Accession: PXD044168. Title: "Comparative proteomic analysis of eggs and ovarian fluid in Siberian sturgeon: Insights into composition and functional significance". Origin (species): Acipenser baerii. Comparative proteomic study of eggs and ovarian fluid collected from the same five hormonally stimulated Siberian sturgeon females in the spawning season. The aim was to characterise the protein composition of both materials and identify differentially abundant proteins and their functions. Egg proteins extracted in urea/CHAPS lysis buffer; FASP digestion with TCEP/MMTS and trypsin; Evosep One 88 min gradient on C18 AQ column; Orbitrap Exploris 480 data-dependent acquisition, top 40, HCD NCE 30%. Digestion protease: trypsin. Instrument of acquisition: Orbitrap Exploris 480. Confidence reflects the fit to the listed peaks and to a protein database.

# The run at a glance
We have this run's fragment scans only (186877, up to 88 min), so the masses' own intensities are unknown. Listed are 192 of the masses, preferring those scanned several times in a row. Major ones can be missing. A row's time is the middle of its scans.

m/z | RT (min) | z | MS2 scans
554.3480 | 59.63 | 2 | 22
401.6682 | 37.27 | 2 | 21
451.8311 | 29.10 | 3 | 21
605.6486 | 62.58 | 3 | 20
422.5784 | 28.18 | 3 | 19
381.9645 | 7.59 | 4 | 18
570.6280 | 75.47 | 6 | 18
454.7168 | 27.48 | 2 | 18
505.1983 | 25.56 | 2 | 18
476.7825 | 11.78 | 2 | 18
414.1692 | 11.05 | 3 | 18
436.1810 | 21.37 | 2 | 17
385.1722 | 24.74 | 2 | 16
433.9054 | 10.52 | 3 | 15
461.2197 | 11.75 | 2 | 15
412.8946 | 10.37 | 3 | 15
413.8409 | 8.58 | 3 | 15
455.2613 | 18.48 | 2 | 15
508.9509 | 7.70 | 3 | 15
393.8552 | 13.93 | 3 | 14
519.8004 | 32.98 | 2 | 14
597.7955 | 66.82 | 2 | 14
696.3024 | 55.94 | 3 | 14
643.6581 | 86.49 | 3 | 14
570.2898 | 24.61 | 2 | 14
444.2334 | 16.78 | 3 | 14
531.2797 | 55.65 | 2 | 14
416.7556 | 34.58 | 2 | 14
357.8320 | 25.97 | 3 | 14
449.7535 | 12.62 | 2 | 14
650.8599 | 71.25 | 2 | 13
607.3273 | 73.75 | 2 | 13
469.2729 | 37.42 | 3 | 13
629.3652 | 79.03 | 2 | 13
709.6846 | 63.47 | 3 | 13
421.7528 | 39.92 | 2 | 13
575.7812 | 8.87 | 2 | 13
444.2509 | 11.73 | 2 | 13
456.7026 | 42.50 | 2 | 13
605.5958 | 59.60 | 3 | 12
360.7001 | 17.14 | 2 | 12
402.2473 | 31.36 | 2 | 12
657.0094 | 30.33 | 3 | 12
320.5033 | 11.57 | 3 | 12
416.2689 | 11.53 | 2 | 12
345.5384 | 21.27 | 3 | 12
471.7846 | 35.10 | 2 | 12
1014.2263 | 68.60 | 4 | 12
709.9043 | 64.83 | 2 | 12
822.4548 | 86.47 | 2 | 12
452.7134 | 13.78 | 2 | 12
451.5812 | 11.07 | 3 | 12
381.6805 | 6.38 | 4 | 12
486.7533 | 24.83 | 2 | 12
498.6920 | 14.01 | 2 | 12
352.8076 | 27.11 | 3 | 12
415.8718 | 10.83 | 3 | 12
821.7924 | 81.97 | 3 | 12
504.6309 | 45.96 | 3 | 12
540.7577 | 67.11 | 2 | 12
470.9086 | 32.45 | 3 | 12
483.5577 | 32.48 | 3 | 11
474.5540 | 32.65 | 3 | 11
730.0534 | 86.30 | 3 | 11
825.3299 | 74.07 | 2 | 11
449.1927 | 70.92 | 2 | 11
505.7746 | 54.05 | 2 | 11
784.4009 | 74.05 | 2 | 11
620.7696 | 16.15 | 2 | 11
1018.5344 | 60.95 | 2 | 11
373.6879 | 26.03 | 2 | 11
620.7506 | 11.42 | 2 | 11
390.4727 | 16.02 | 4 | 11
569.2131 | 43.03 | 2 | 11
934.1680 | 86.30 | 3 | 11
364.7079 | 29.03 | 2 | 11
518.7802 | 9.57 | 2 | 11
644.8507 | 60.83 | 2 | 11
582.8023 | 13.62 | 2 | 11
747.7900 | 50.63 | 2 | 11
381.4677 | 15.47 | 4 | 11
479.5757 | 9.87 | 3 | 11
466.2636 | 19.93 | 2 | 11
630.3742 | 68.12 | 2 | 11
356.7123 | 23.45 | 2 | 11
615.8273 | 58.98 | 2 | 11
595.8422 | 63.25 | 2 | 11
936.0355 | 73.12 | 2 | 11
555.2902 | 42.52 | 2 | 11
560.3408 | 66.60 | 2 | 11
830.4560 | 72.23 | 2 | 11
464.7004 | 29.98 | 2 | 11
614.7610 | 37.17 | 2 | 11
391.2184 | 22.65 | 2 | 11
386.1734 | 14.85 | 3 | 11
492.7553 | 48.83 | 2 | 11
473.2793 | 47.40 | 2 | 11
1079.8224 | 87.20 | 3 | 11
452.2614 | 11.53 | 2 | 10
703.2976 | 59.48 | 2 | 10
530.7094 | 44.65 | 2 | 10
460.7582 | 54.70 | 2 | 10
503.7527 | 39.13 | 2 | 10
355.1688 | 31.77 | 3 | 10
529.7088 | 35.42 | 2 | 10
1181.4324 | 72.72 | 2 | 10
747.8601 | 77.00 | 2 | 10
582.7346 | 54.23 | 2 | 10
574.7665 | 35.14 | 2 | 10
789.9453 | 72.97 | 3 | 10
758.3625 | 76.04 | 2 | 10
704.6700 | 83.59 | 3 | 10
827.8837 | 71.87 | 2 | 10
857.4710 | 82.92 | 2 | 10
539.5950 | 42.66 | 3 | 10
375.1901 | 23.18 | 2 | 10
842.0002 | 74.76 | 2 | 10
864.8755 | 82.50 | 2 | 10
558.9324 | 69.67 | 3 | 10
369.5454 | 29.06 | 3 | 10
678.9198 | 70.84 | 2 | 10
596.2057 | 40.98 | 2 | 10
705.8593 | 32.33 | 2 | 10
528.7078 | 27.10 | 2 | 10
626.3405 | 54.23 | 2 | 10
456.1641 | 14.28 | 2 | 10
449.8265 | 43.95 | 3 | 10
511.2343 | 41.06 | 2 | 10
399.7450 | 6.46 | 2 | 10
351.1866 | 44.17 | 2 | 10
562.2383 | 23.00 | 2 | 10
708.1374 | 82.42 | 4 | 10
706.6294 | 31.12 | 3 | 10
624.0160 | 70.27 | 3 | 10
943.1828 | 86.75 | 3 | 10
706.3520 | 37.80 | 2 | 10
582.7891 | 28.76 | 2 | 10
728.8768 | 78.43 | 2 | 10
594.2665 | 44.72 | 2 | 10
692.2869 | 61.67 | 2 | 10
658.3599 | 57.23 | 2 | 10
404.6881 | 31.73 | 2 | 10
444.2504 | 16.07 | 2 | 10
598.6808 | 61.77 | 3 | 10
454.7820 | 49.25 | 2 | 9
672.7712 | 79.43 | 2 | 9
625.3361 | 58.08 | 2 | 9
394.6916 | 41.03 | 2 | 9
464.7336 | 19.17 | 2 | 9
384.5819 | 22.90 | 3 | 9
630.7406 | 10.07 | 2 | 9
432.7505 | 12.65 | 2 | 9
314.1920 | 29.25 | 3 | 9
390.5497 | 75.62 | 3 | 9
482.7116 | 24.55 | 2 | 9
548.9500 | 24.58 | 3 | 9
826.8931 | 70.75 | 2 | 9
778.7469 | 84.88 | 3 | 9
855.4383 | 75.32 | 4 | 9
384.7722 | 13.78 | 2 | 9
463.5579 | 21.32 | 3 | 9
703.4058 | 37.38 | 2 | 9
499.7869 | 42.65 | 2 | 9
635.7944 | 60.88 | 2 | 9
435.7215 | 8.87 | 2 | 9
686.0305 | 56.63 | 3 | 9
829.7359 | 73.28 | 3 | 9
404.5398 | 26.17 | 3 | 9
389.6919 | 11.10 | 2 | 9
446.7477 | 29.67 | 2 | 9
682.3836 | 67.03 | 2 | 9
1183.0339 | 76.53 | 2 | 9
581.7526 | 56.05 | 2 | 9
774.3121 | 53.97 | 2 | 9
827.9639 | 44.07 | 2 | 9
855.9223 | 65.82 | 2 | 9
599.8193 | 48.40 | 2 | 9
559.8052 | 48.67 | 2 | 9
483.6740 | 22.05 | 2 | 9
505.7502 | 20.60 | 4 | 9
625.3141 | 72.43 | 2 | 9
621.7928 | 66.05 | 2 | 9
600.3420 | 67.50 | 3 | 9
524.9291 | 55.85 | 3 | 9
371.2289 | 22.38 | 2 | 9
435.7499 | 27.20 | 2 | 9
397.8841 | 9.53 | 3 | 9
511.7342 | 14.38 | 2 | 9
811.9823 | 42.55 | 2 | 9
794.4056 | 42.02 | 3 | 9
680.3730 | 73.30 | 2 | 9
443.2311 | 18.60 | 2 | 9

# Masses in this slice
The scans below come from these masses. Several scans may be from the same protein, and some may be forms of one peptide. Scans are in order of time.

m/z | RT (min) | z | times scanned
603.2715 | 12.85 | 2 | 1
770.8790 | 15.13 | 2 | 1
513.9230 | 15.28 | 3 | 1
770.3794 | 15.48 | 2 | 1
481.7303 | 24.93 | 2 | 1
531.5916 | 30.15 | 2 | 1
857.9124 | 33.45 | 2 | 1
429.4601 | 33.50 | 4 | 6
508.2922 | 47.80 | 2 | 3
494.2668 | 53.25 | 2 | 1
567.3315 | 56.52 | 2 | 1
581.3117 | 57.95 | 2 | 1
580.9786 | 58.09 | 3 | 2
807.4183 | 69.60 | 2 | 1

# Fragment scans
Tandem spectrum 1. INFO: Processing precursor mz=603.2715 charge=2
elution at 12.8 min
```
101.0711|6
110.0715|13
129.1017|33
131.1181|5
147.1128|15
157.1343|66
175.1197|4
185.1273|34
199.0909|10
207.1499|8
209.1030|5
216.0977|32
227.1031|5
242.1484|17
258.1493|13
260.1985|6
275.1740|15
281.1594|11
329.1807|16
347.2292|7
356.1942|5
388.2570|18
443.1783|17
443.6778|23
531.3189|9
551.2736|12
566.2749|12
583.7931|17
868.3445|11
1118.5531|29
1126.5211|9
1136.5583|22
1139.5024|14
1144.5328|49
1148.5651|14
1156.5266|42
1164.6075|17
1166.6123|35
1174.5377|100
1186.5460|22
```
Possible peptides: not identified

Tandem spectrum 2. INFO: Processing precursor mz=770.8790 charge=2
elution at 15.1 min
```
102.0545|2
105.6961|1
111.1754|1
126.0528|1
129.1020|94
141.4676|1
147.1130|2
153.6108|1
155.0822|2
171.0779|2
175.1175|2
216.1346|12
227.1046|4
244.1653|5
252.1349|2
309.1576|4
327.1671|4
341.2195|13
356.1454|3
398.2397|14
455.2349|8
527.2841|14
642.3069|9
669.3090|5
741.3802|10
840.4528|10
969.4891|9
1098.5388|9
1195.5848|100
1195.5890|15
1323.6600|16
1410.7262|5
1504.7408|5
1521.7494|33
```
Possible peptides:
#1 ESKPEEVVDEGPPK at M+1 99%
Protein: Peptidyl-prolyl cis-trans isomerase FKBP3 (EOD39_18739, A0A444V041, Acipenser ruthenus)
Identified fragments: 1195.5848 is y11; 129.1020 is y1-H2O; 398.2397 is y4; 527.2841 is y5; 341.2195 is y3; 216.1346 is int. SK; 741.3802 is y7; 840.4528 is y8; 1098.5388 is y10; 969.4891 is y9; 642.3069 is y6; 669.3090 is int. PEEVVD; 1410.7262 is y13; 244.1653 is y2; 227.1046 is int. PE; 327.1671 is b3-H2O; 356.1454 is int. PEE; 147.1130 is y1; 102.0545 is a1; 155.0822 is int. GP; 252.1349 is int. GPP

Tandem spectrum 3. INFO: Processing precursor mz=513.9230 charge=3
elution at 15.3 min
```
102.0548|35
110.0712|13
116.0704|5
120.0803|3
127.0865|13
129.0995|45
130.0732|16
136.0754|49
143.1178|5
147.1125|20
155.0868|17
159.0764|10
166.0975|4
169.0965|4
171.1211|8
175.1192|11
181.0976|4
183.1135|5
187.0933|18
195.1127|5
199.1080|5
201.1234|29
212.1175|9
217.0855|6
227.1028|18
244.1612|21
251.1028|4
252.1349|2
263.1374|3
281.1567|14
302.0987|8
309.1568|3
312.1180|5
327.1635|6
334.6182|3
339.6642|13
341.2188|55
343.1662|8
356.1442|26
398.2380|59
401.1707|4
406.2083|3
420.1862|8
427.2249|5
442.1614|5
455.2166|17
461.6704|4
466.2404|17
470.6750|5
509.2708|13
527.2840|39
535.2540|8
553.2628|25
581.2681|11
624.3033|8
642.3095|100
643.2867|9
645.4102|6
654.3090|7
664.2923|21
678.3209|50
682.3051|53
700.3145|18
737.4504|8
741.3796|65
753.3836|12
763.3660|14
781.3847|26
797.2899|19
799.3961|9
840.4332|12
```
Possible peptides:
#1 ESKPEEVVDEGPPK 99%
Protein: Peptidyl-prolyl cis-trans isomerase FKBP3 (EOD39_18739, A0A444V041, Acipenser ruthenus)
Identified fragments: 642.3095 is y6; 741.3796 is y7; 398.2380 is y4; 341.2188 is y3; 682.3051 is b6-H2O; 527.2840 is y5; 102.0548 is a1; 781.3847 is b7-H2O; 356.1442 is int. PEE; 553.2628 is b5-H2O; 244.1612 is y2; 147.1125 is y1; 227.1028 is int. PE; 700.3145 is b6; 455.2166 is int. PEEV; 509.2708 is y5-H2O; 840.4332 is y8; 799.3961 is b7; 302.0987 is int. DEG; 624.3033 is y6-H2O; 327.1635 is b3-H2O; 217.0855 is b2; 199.1080 is int. PE-CO; 195.1127 is int. PP; 252.1349 is int. GPP

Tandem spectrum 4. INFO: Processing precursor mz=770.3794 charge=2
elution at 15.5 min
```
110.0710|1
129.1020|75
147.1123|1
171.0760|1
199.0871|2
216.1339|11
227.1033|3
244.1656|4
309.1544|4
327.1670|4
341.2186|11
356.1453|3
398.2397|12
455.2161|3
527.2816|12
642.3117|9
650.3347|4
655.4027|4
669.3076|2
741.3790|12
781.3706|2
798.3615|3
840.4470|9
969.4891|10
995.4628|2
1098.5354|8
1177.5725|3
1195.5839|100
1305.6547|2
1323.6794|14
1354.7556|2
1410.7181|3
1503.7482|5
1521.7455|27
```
The same neutral mass as scan 3, at another charge and at about the same time. Recurring here: that scan's y1, y2, y3, y4, y5, y6, y7 and y8.
Possible peptides:
#1 ESKPEEVVDEGPPK 99%
Protein: Peptidyl-prolyl cis-trans isomerase FKBP3 (EOD39_18739, A0A444V041, Acipenser ruthenus)
Identified fragments: 1195.5839 is y11; 129.1020 is y1-H2O; 1323.6794 is y12; 398.2397 is y4; 527.2816 is y5; 741.3790 is y7; 216.1339 is int. SK; 341.2186 is y3; 969.4891 is y9; 642.3117 is y6; 840.4470 is y8; 1098.5354 is y10; 327.1670 is b3-H2O; 244.1656 is y2; 1177.5725 is y11-H2O; 455.2161 is int. PEEV; 1410.7181 is y13; 356.1453 is int. PEE; 227.1033 is int. PE; 995.4628 is b9-H2O; 669.3076 is int. PEEVVD; 781.3706 is b7-H2O; 147.1123 is y1

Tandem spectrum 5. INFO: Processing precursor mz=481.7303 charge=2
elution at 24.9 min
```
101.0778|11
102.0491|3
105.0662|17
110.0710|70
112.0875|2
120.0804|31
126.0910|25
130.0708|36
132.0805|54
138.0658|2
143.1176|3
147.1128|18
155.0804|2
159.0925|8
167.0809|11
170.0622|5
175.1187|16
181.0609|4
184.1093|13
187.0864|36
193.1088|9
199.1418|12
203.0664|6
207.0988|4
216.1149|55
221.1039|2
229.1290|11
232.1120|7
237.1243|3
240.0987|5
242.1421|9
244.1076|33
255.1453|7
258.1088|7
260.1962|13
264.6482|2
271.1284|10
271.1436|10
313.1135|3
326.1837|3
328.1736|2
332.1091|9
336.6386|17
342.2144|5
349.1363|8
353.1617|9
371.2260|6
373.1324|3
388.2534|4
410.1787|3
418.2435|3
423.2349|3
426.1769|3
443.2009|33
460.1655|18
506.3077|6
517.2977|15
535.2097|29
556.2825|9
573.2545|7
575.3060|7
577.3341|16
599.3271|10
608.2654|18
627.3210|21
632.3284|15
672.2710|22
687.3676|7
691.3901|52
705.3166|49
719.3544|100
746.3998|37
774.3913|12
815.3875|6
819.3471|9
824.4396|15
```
Possible peptides:
#1 GWSDEQLK 99%
Protein: Peptidyl-prolyl cis-trans isomerase FKBP3 (EOD39_18739, A0A444V041, Acipenser ruthenus)
Identified fragments: 719.3544 is y6; 216.1149 is a2; 244.1076 is b2; 460.1655 is int. SDEQ; 147.1128 is y1; 517.2977 is y4; 632.3284 is y5; 260.1962 is y2; 332.1091 is int. SDE; 159.0925 is imm(W); 371.2260 is y3-NH3; 388.2534 is y3; 373.1324 is int. DEQ

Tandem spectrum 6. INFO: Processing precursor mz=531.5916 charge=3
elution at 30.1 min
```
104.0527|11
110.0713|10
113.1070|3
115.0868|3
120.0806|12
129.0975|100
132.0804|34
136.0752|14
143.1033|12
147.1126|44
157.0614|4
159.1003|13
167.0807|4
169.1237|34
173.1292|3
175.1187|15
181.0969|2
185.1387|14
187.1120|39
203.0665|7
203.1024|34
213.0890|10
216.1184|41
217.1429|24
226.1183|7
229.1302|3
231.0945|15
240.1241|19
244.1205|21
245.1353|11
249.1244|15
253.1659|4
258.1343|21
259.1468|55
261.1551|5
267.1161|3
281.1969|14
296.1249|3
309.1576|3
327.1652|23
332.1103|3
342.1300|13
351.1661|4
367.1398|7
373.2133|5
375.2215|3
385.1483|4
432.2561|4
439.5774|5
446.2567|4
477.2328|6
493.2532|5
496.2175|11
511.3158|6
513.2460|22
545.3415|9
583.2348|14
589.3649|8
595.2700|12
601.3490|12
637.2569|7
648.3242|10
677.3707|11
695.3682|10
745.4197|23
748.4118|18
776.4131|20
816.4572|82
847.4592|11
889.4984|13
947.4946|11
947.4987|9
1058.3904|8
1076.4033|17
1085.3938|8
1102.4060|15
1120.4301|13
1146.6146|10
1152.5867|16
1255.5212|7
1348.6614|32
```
Possible peptides:
#1 GWSDEQLKSDDLAK at M+1 70%
Protein: Peptidyl-prolyl cis-trans isomerase FKBP3 (EOD39_18739, A0A444V041, Acipenser ruthenus), if the peptide is right
Identified fragments: 147.1126 is y1; 1348.6614 is y12; 776.4131 is y7; 889.4984 is y8; 1146.6146 is y10; 648.3242 is y6; 446.2567 is y4

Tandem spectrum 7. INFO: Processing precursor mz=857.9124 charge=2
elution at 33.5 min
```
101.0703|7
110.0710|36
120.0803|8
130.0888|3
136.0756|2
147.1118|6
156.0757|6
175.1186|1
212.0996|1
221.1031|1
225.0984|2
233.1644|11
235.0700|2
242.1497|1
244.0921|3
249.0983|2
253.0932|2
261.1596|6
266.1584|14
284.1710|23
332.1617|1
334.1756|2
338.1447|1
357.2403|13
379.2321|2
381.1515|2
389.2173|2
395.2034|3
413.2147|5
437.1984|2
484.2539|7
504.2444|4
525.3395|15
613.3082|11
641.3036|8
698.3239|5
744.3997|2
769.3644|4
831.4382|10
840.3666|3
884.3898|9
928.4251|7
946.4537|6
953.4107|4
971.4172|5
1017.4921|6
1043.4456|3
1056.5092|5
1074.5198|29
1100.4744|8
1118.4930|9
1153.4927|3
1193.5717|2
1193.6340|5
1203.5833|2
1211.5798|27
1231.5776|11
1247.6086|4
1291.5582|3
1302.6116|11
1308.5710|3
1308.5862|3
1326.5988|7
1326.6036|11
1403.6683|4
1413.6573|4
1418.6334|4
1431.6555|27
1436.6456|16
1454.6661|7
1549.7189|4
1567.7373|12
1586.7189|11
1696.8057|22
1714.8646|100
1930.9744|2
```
Possible peptides:
#1 FLQDHGADSFLAEHK 99%
Protein: Peptidyl-prolyl cis-trans isomerase FKBP3 (EOD39_18739, A0A444V041, Acipenser ruthenus)
Identified fragments: 110.0710 is imm(H); 1074.5198 is y10; 1431.6555 is b13; 1211.5798 is y11; 284.1710 is y2; 1436.6456 is y13-H2O; 266.1584 is y2-H2O; 1567.7373 is y14; 233.1644 is a2; 1326.6036 is y12; 1231.5776 is b11; 613.3082 is a5; 1302.6116 is b12; 831.4382 is y7; 1118.4930 is b10; 884.3898 is b8; 641.3036 is b5; 1100.4744 is b10-H2O; 120.0803 is imm(F); 101.0703 is imm(Q); 484.2539 is y4; 1454.6661 is y13; 946.4537 is y8; 1017.4921 is y9; 261.1596 is b2; 147.1118 is y1; 971.4172 is b9; 698.3239 is b6; 413.2147 is y3; 1056.5092 is y10-H2O; 1413.6573 is b13-H2O; 504.2444 is b4; 769.3644 is b7; 953.4107 is b9-H2O; 395.2034 is y3-H2O; 1308.5862 is y12-H2O; 244.0921 is int. QD; 130.0888 is y1-NH3; 1203.5833 is a11; 1193.5717 is y11-H2O; 381.1515 is int. QDH; 744.3997 is y6; 225.0984 is int. DH-CO; 253.0932 is int. DH; 389.2173 is b3; 242.1497 is int. LQ; 338.1447 is int. AEH

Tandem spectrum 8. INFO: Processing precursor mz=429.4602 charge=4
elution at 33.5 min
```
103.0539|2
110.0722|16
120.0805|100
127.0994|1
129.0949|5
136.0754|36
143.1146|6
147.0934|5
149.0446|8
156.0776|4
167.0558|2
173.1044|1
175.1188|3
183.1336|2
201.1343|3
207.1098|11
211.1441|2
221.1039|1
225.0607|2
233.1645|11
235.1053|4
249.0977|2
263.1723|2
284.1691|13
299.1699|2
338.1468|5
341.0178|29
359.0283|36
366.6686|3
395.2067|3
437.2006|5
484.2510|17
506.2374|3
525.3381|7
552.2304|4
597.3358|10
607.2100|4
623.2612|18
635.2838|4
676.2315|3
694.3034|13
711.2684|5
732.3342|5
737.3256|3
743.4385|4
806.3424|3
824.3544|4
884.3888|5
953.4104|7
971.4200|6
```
Same neutral mass as scan 7, in a different charge state and at about the same time. Recurring here: scan 7's b8, b9, y2 and y4.
Possible peptides:
#1 FLQDHGADSFLAEHK 90%
Protein: Peptidyl-prolyl cis-trans isomerase FKBP3 (EOD39_18739, A0A444V041, Acipenser ruthenus)
Identified fragments: 120.0805 is imm(F); 484.2510 is y4; 110.0722 is imm(H); 284.1691 is y2; 207.1098 is y3²⁺; 233.1645 is a2; 597.3358 is y5; 953.4104 is b9-H2O; 971.4200 is b9; 884.3888 is b8; 338.1468 is int. AEH; 235.1053 is int. SF; 395.2067 is y3-H2O; 299.1699 is y5²⁺

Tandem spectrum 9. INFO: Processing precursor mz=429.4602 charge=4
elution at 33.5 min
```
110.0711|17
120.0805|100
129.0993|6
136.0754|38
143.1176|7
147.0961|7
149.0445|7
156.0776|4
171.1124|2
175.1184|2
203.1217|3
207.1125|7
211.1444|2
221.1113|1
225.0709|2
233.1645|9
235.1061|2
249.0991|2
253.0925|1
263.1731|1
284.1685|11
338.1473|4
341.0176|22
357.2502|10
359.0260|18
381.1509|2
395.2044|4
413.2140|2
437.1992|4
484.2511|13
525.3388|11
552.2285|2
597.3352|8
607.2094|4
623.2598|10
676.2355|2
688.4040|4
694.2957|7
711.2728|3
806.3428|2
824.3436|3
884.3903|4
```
The same precursor as scan 8 and at about the same time. Shared peaks include that scan's b8, y2, y3²⁺, y4 and y5.
Possible peptides:
#1 FLQDHGADSFLAEHK 90%
Protein: Peptidyl-prolyl cis-trans isomerase FKBP3 (EOD39_18739, A0A444V041, Acipenser ruthenus)
Identified fragments: 120.0805 is imm(F); 110.0711 is imm(H); 484.2511 is y4; 284.1685 is y2; 233.1645 is a2; 597.3352 is y5; 207.1125 is y3²⁺; 338.1473 is int. AEH; 395.2044 is y3-H2O; 884.3903 is b8; 381.1509 is int. QDH; 413.2140 is y3; 253.0925 is int. DH
Further peaks fit a co-eluting peptide: YAADLC[+45.9877]R (2+, m/z 429.19): 175.1184 is y1; 235.1061 is b2; 437.1992 is y3; 552.2285 is y4; 623.2598 is y5; 694.2957 is y6

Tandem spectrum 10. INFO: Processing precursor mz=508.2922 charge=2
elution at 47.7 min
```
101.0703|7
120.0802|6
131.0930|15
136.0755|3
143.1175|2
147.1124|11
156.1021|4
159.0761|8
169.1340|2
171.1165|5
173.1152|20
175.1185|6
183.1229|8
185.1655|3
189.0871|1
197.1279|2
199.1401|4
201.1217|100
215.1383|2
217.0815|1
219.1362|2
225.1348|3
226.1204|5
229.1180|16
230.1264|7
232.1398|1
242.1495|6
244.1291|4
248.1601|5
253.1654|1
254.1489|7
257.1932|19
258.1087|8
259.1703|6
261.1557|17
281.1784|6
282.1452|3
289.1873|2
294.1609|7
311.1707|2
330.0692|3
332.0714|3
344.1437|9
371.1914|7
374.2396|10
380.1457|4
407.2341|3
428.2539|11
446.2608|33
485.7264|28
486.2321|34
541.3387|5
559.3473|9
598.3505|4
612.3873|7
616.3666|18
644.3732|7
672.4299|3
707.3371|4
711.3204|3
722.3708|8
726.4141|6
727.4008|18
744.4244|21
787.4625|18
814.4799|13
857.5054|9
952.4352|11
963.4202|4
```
Possible peptides:
#1 ASLQELLNK 99%
Protein: 40S ribosomal protein S25 (RPS25, A0AAD8CQY9, Acipenser oxyrinchus)
Identified fragments: 744.4244 is y6; 616.3666 is y5; 727.4008 is y6-NH3; 261.1557 is y2; 147.1124 is y1; 374.2396 is y3; 857.5054 is y7; 159.0761 is b2; 254.1489 is b3-H2O; 371.1914 is int. LQE; 101.0703 is imm(Q); 726.4141 is y6-H2O; 598.3505 is y5-H2O; 244.1291 is y2-NH3
Further peaks fit a co-eluting peptide: DIDILPTTK (2+, m/z 508.29): 229.1180 is b2; 248.1601 is y2; 344.1437 is b3; 446.2608 is y4; 559.3473 is y5; 672.4299 is y6

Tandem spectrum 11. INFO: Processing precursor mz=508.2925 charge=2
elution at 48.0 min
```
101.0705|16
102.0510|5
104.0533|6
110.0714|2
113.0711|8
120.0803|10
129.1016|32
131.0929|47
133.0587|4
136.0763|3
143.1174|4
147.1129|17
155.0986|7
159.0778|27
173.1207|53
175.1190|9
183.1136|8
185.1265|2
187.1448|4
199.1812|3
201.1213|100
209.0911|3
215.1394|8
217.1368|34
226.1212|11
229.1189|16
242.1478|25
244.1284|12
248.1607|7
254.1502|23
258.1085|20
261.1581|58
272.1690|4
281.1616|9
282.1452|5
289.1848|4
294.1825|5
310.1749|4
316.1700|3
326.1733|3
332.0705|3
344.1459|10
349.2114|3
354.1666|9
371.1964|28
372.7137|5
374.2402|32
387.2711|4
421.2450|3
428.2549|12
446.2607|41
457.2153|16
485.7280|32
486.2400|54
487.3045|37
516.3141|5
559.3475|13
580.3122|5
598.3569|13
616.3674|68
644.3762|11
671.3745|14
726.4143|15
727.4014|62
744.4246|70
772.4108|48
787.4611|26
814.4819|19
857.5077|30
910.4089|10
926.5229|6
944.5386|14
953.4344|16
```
Same precursor as scan 10 and at about the same time. Recurring here: scan 10's b2, y1, y2, y3, y5, y6 and y7.
Possible peptides:
#1 ASLQELLNK 99%
Protein: 40S ribosomal protein S25 (RPS25, A0AAD8CQY9, Acipenser oxyrinchus)
Identified fragments: 744.4246 is y6; 616.3674 is y5; 727.4014 is y6-NH3; 261.1581 is y2; 374.2402 is y3; 129.1016 is y1-H2O; 857.5077 is y7; 159.0778 is b2; 254.1502 is b3-H2O; 147.1129 is y1; 101.0705 is imm(Q); 726.4143 is y6-H2O; 944.5386 is y8; 598.3569 is y5-H2O; 244.1284 is y2-NH3; 926.5229 is y8-H2O; 372.7137 is y6²⁺
Further peaks fit a co-eluting peptide: DIDILPTTK (2+, m/z 508.29): 229.1189 is b2; 248.1607 is y2; 344.1459 is b3; 349.2114 is y3; 446.2607 is y4; 559.3475 is y5; 787.4611 is y7

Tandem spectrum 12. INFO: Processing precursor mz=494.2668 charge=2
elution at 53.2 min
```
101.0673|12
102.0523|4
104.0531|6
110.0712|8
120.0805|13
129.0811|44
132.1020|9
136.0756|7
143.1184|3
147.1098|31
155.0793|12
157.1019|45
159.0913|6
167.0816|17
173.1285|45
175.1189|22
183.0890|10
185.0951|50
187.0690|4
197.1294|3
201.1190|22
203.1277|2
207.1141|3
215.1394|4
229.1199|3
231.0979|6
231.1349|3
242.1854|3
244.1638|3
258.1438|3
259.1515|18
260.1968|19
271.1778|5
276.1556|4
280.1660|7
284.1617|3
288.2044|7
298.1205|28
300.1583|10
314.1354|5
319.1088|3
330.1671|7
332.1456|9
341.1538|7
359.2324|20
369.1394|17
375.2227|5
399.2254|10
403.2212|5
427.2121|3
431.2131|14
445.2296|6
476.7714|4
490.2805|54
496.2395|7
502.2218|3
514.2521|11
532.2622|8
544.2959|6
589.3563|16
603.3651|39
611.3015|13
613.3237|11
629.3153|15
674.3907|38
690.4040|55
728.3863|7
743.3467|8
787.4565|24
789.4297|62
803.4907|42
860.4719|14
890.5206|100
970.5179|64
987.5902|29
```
Possible peptides:
#1 TLDPSWLR 75%
Protein: Mitochondrial potassium channel ATP-binding subunit (EOD39_5644, A0A444UDB9, Acipenser ruthenus), if the peptide is right
Identified fragments: 175.1189 is y1; 514.2521 is b5; 496.2395 is b5-H2O; 288.2044 is y2; 330.1671 is b3; 544.2959 is y4-NH3; 159.0913 is imm(W); 271.1778 is y2-NH3; 215.1394 is b2; 197.1294 is b2-H2O

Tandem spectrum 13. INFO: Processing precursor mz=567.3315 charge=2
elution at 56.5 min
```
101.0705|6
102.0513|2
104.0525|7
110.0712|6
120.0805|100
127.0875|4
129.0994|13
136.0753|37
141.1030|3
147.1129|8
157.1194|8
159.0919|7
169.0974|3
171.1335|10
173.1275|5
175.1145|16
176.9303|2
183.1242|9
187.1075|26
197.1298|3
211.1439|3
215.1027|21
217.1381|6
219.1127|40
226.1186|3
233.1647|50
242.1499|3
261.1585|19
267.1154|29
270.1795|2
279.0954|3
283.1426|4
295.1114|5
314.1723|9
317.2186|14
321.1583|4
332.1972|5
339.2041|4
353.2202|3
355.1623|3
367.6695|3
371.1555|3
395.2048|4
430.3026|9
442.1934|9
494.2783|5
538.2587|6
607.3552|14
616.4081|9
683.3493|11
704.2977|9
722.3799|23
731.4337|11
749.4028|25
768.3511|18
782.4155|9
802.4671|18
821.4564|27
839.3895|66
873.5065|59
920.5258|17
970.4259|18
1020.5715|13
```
Possible peptides:
#1 LFAADSVIGLK 99%
Protein: Coatomer subunit delta (ARCN1, A0AAD8CR20, Acipenser oxyrinchus)
Identified fragments: 120.0805 is imm(F); 873.5065 is y9; 233.1647 is a2; 261.1585 is b2; 802.4671 is y8; 317.2186 is y3; 1020.5715 is y10; 731.4337 is y7; 430.3026 is y4; 616.4081 is y6; 147.1129 is y1; 332.1972 is b3; 270.1795 is int. VIG

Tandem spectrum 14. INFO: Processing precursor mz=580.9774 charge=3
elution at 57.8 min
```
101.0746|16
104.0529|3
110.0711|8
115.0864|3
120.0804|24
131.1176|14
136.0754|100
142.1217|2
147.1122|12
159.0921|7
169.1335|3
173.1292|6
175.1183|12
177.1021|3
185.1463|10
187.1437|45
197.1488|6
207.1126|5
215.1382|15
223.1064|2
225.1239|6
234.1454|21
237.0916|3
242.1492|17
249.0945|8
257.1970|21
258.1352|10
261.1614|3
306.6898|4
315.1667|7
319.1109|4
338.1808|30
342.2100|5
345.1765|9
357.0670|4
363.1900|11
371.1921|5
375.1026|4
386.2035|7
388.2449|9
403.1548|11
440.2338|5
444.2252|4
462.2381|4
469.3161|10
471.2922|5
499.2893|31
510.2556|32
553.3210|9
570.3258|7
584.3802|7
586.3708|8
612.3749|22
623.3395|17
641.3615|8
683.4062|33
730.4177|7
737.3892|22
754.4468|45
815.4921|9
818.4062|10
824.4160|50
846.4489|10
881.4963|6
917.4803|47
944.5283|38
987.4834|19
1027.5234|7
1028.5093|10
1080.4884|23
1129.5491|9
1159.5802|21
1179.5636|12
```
Possible peptides:
#1 KEQLIAAYSNLFESK 99%
Protein: Peptidyl-prolyl cis-trans isomerase FKBP3 (EOD39_18739, A0A444V041, Acipenser ruthenus)
Identified fragments: 136.0754 is imm(Y); 824.4160 is y7; 754.4468 is b7; 683.4062 is b6; 510.2556 is y4; 499.2893 is b4; 120.0804 is imm(F); 612.3749 is b5; 737.3892 is y6; 234.1454 is y2; 987.4834 is y8; 242.1492 is int. QL; 623.3395 is y5; 147.1122 is y1; 363.1900 is y3; 1129.5491 is y10; 345.1765 is y3-H2O; 386.2035 is b3; 584.3802 is a5; 315.1667 is int. SNL; 342.2100 is b6²⁺; 471.2922 is a4; 371.1921 is int. EQL; 462.2381 is int. SNLF; 306.6898 is b5²⁺; 261.1614 is int. LF

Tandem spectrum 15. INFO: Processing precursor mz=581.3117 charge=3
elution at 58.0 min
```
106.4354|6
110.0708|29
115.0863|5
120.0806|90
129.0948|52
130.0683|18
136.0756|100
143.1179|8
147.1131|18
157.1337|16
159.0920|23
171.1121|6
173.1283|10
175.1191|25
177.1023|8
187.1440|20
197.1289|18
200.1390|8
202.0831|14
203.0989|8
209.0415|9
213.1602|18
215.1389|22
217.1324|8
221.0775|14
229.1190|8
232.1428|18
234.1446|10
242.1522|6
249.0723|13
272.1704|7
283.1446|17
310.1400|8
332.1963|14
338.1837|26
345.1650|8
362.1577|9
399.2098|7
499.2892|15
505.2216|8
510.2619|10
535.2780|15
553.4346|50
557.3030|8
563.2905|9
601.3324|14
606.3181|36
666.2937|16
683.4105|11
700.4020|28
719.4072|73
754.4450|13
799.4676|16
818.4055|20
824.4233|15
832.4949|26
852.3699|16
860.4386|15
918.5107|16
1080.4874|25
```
Possible peptides:
#1 KEQLIAAYSNLFESK at M+1 80%
Protein: Peptidyl-prolyl cis-trans isomerase FKBP3 (EOD39_18739, A0A444V041, Acipenser ruthenus), if the peptide is right
Identified fragments: 136.0756 is imm(Y); 120.0806 is imm(F); 606.3181 is y5-NH3; 147.1131 is y1; 499.2892 is b4; 824.4233 is y7; 754.4450 is b7; 683.4105 is b6; 234.1446 is y2; 510.2619 is y4

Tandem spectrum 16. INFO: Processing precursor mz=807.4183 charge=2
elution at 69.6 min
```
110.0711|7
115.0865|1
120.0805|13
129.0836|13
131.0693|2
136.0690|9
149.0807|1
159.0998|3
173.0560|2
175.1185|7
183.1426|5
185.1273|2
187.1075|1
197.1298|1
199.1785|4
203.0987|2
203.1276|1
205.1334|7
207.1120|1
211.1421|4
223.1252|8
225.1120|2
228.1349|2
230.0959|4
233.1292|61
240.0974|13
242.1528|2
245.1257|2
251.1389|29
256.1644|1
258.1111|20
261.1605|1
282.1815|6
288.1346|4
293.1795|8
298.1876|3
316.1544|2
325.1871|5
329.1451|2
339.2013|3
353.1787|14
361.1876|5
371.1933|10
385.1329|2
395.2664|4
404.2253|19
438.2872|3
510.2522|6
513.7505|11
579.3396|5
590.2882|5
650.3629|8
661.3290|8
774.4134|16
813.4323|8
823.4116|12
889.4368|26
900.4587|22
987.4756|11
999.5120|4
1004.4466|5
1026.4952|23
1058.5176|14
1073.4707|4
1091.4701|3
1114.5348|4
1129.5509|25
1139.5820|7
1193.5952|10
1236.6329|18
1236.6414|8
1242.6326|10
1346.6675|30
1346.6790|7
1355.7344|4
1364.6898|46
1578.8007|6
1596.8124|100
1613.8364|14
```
Possible peptides:
#1 EQLIAAYSNLFESK at M+1 75%
Protein: Peptidyl-prolyl cis-trans isomerase FKBP3 (EOD39_18739, A0A444V041, Acipenser ruthenus), if the peptide is right
Identified fragments: 1129.5509 is y10; 258.1111 is b2; 1058.5176 is y9; 353.1787 is b3-H2O; 120.0805 is imm(F); 240.0974 is b2-H2O; 987.4756 is y8; 1242.6326 is y11; 371.1933 is b3; 510.2522 is y4; 1355.7344 is y12

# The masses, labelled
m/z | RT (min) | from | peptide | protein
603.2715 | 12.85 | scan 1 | unassigned | -
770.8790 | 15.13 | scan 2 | ESKPEEVVDEGPPK at M+1 | Peptidyl-prolyl cis-trans isomerase FKBP3 (A0A444V041)
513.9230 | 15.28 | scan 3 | ESKPEEVVDEGPPK | Peptidyl-prolyl cis-trans isomerase FKBP3 (A0A444V041)
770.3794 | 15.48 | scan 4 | ESKPEEVVDEGPPK | Peptidyl-prolyl cis-trans isomerase FKBP3 (A0A444V041)
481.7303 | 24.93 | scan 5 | GWSDEQLK | Peptidyl-prolyl cis-trans isomerase FKBP3 (A0A444V041)
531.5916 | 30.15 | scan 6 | GWSDEQLKSDDLAK at M+1 (uncertain) | Peptidyl-prolyl cis-trans isomerase FKBP3 (A0A444V041), if the peptide is right
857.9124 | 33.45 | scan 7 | FLQDHGADSFLAEHK | Peptidyl-prolyl cis-trans isomerase FKBP3 (A0A444V041)
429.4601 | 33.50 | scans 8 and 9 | FLQDHGADSFLAEHK | Peptidyl-prolyl cis-trans isomerase FKBP3 (A0A444V041)
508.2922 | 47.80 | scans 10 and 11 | ASLQELLNK | RPS25
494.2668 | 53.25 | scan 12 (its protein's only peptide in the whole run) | TLDPSWLR (uncertain) | Mitochondrial potassium channel ATP-binding subunit (A0A444UDB9), if the peptide is right (rests on one peptide)
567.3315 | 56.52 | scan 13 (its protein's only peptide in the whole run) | LFAADSVIGLK | ARCN1 (rests on one peptide)
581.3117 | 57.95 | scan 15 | KEQLIAAYSNLFESK at M+1 (uncertain) | Peptidyl-prolyl cis-trans isomerase FKBP3 (A0A444V041), if the peptide is right
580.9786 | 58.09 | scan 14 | KEQLIAAYSNLFESK | Peptidyl-prolyl cis-trans isomerase FKBP3 (A0A444V041)
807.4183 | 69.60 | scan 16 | EQLIAAYSNLFESK at M+1 (uncertain) | Peptidyl-prolyl cis-trans isomerase FKBP3 (A0A444V041), if the peptide is right

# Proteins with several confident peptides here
- Scans 2, 3, 4, 5, 7, 8, 9 and 14: 4 peptides of Peptidyl-prolyl cis-trans isomerase FKBP3 (EOD39_18739, A0A444V041, Acipenser ruthenus). These scans cover residues 8-15, 27-41, 55-69 and 93-106 of its 154 residues. Scans 6, 15 and 16 may belong here too.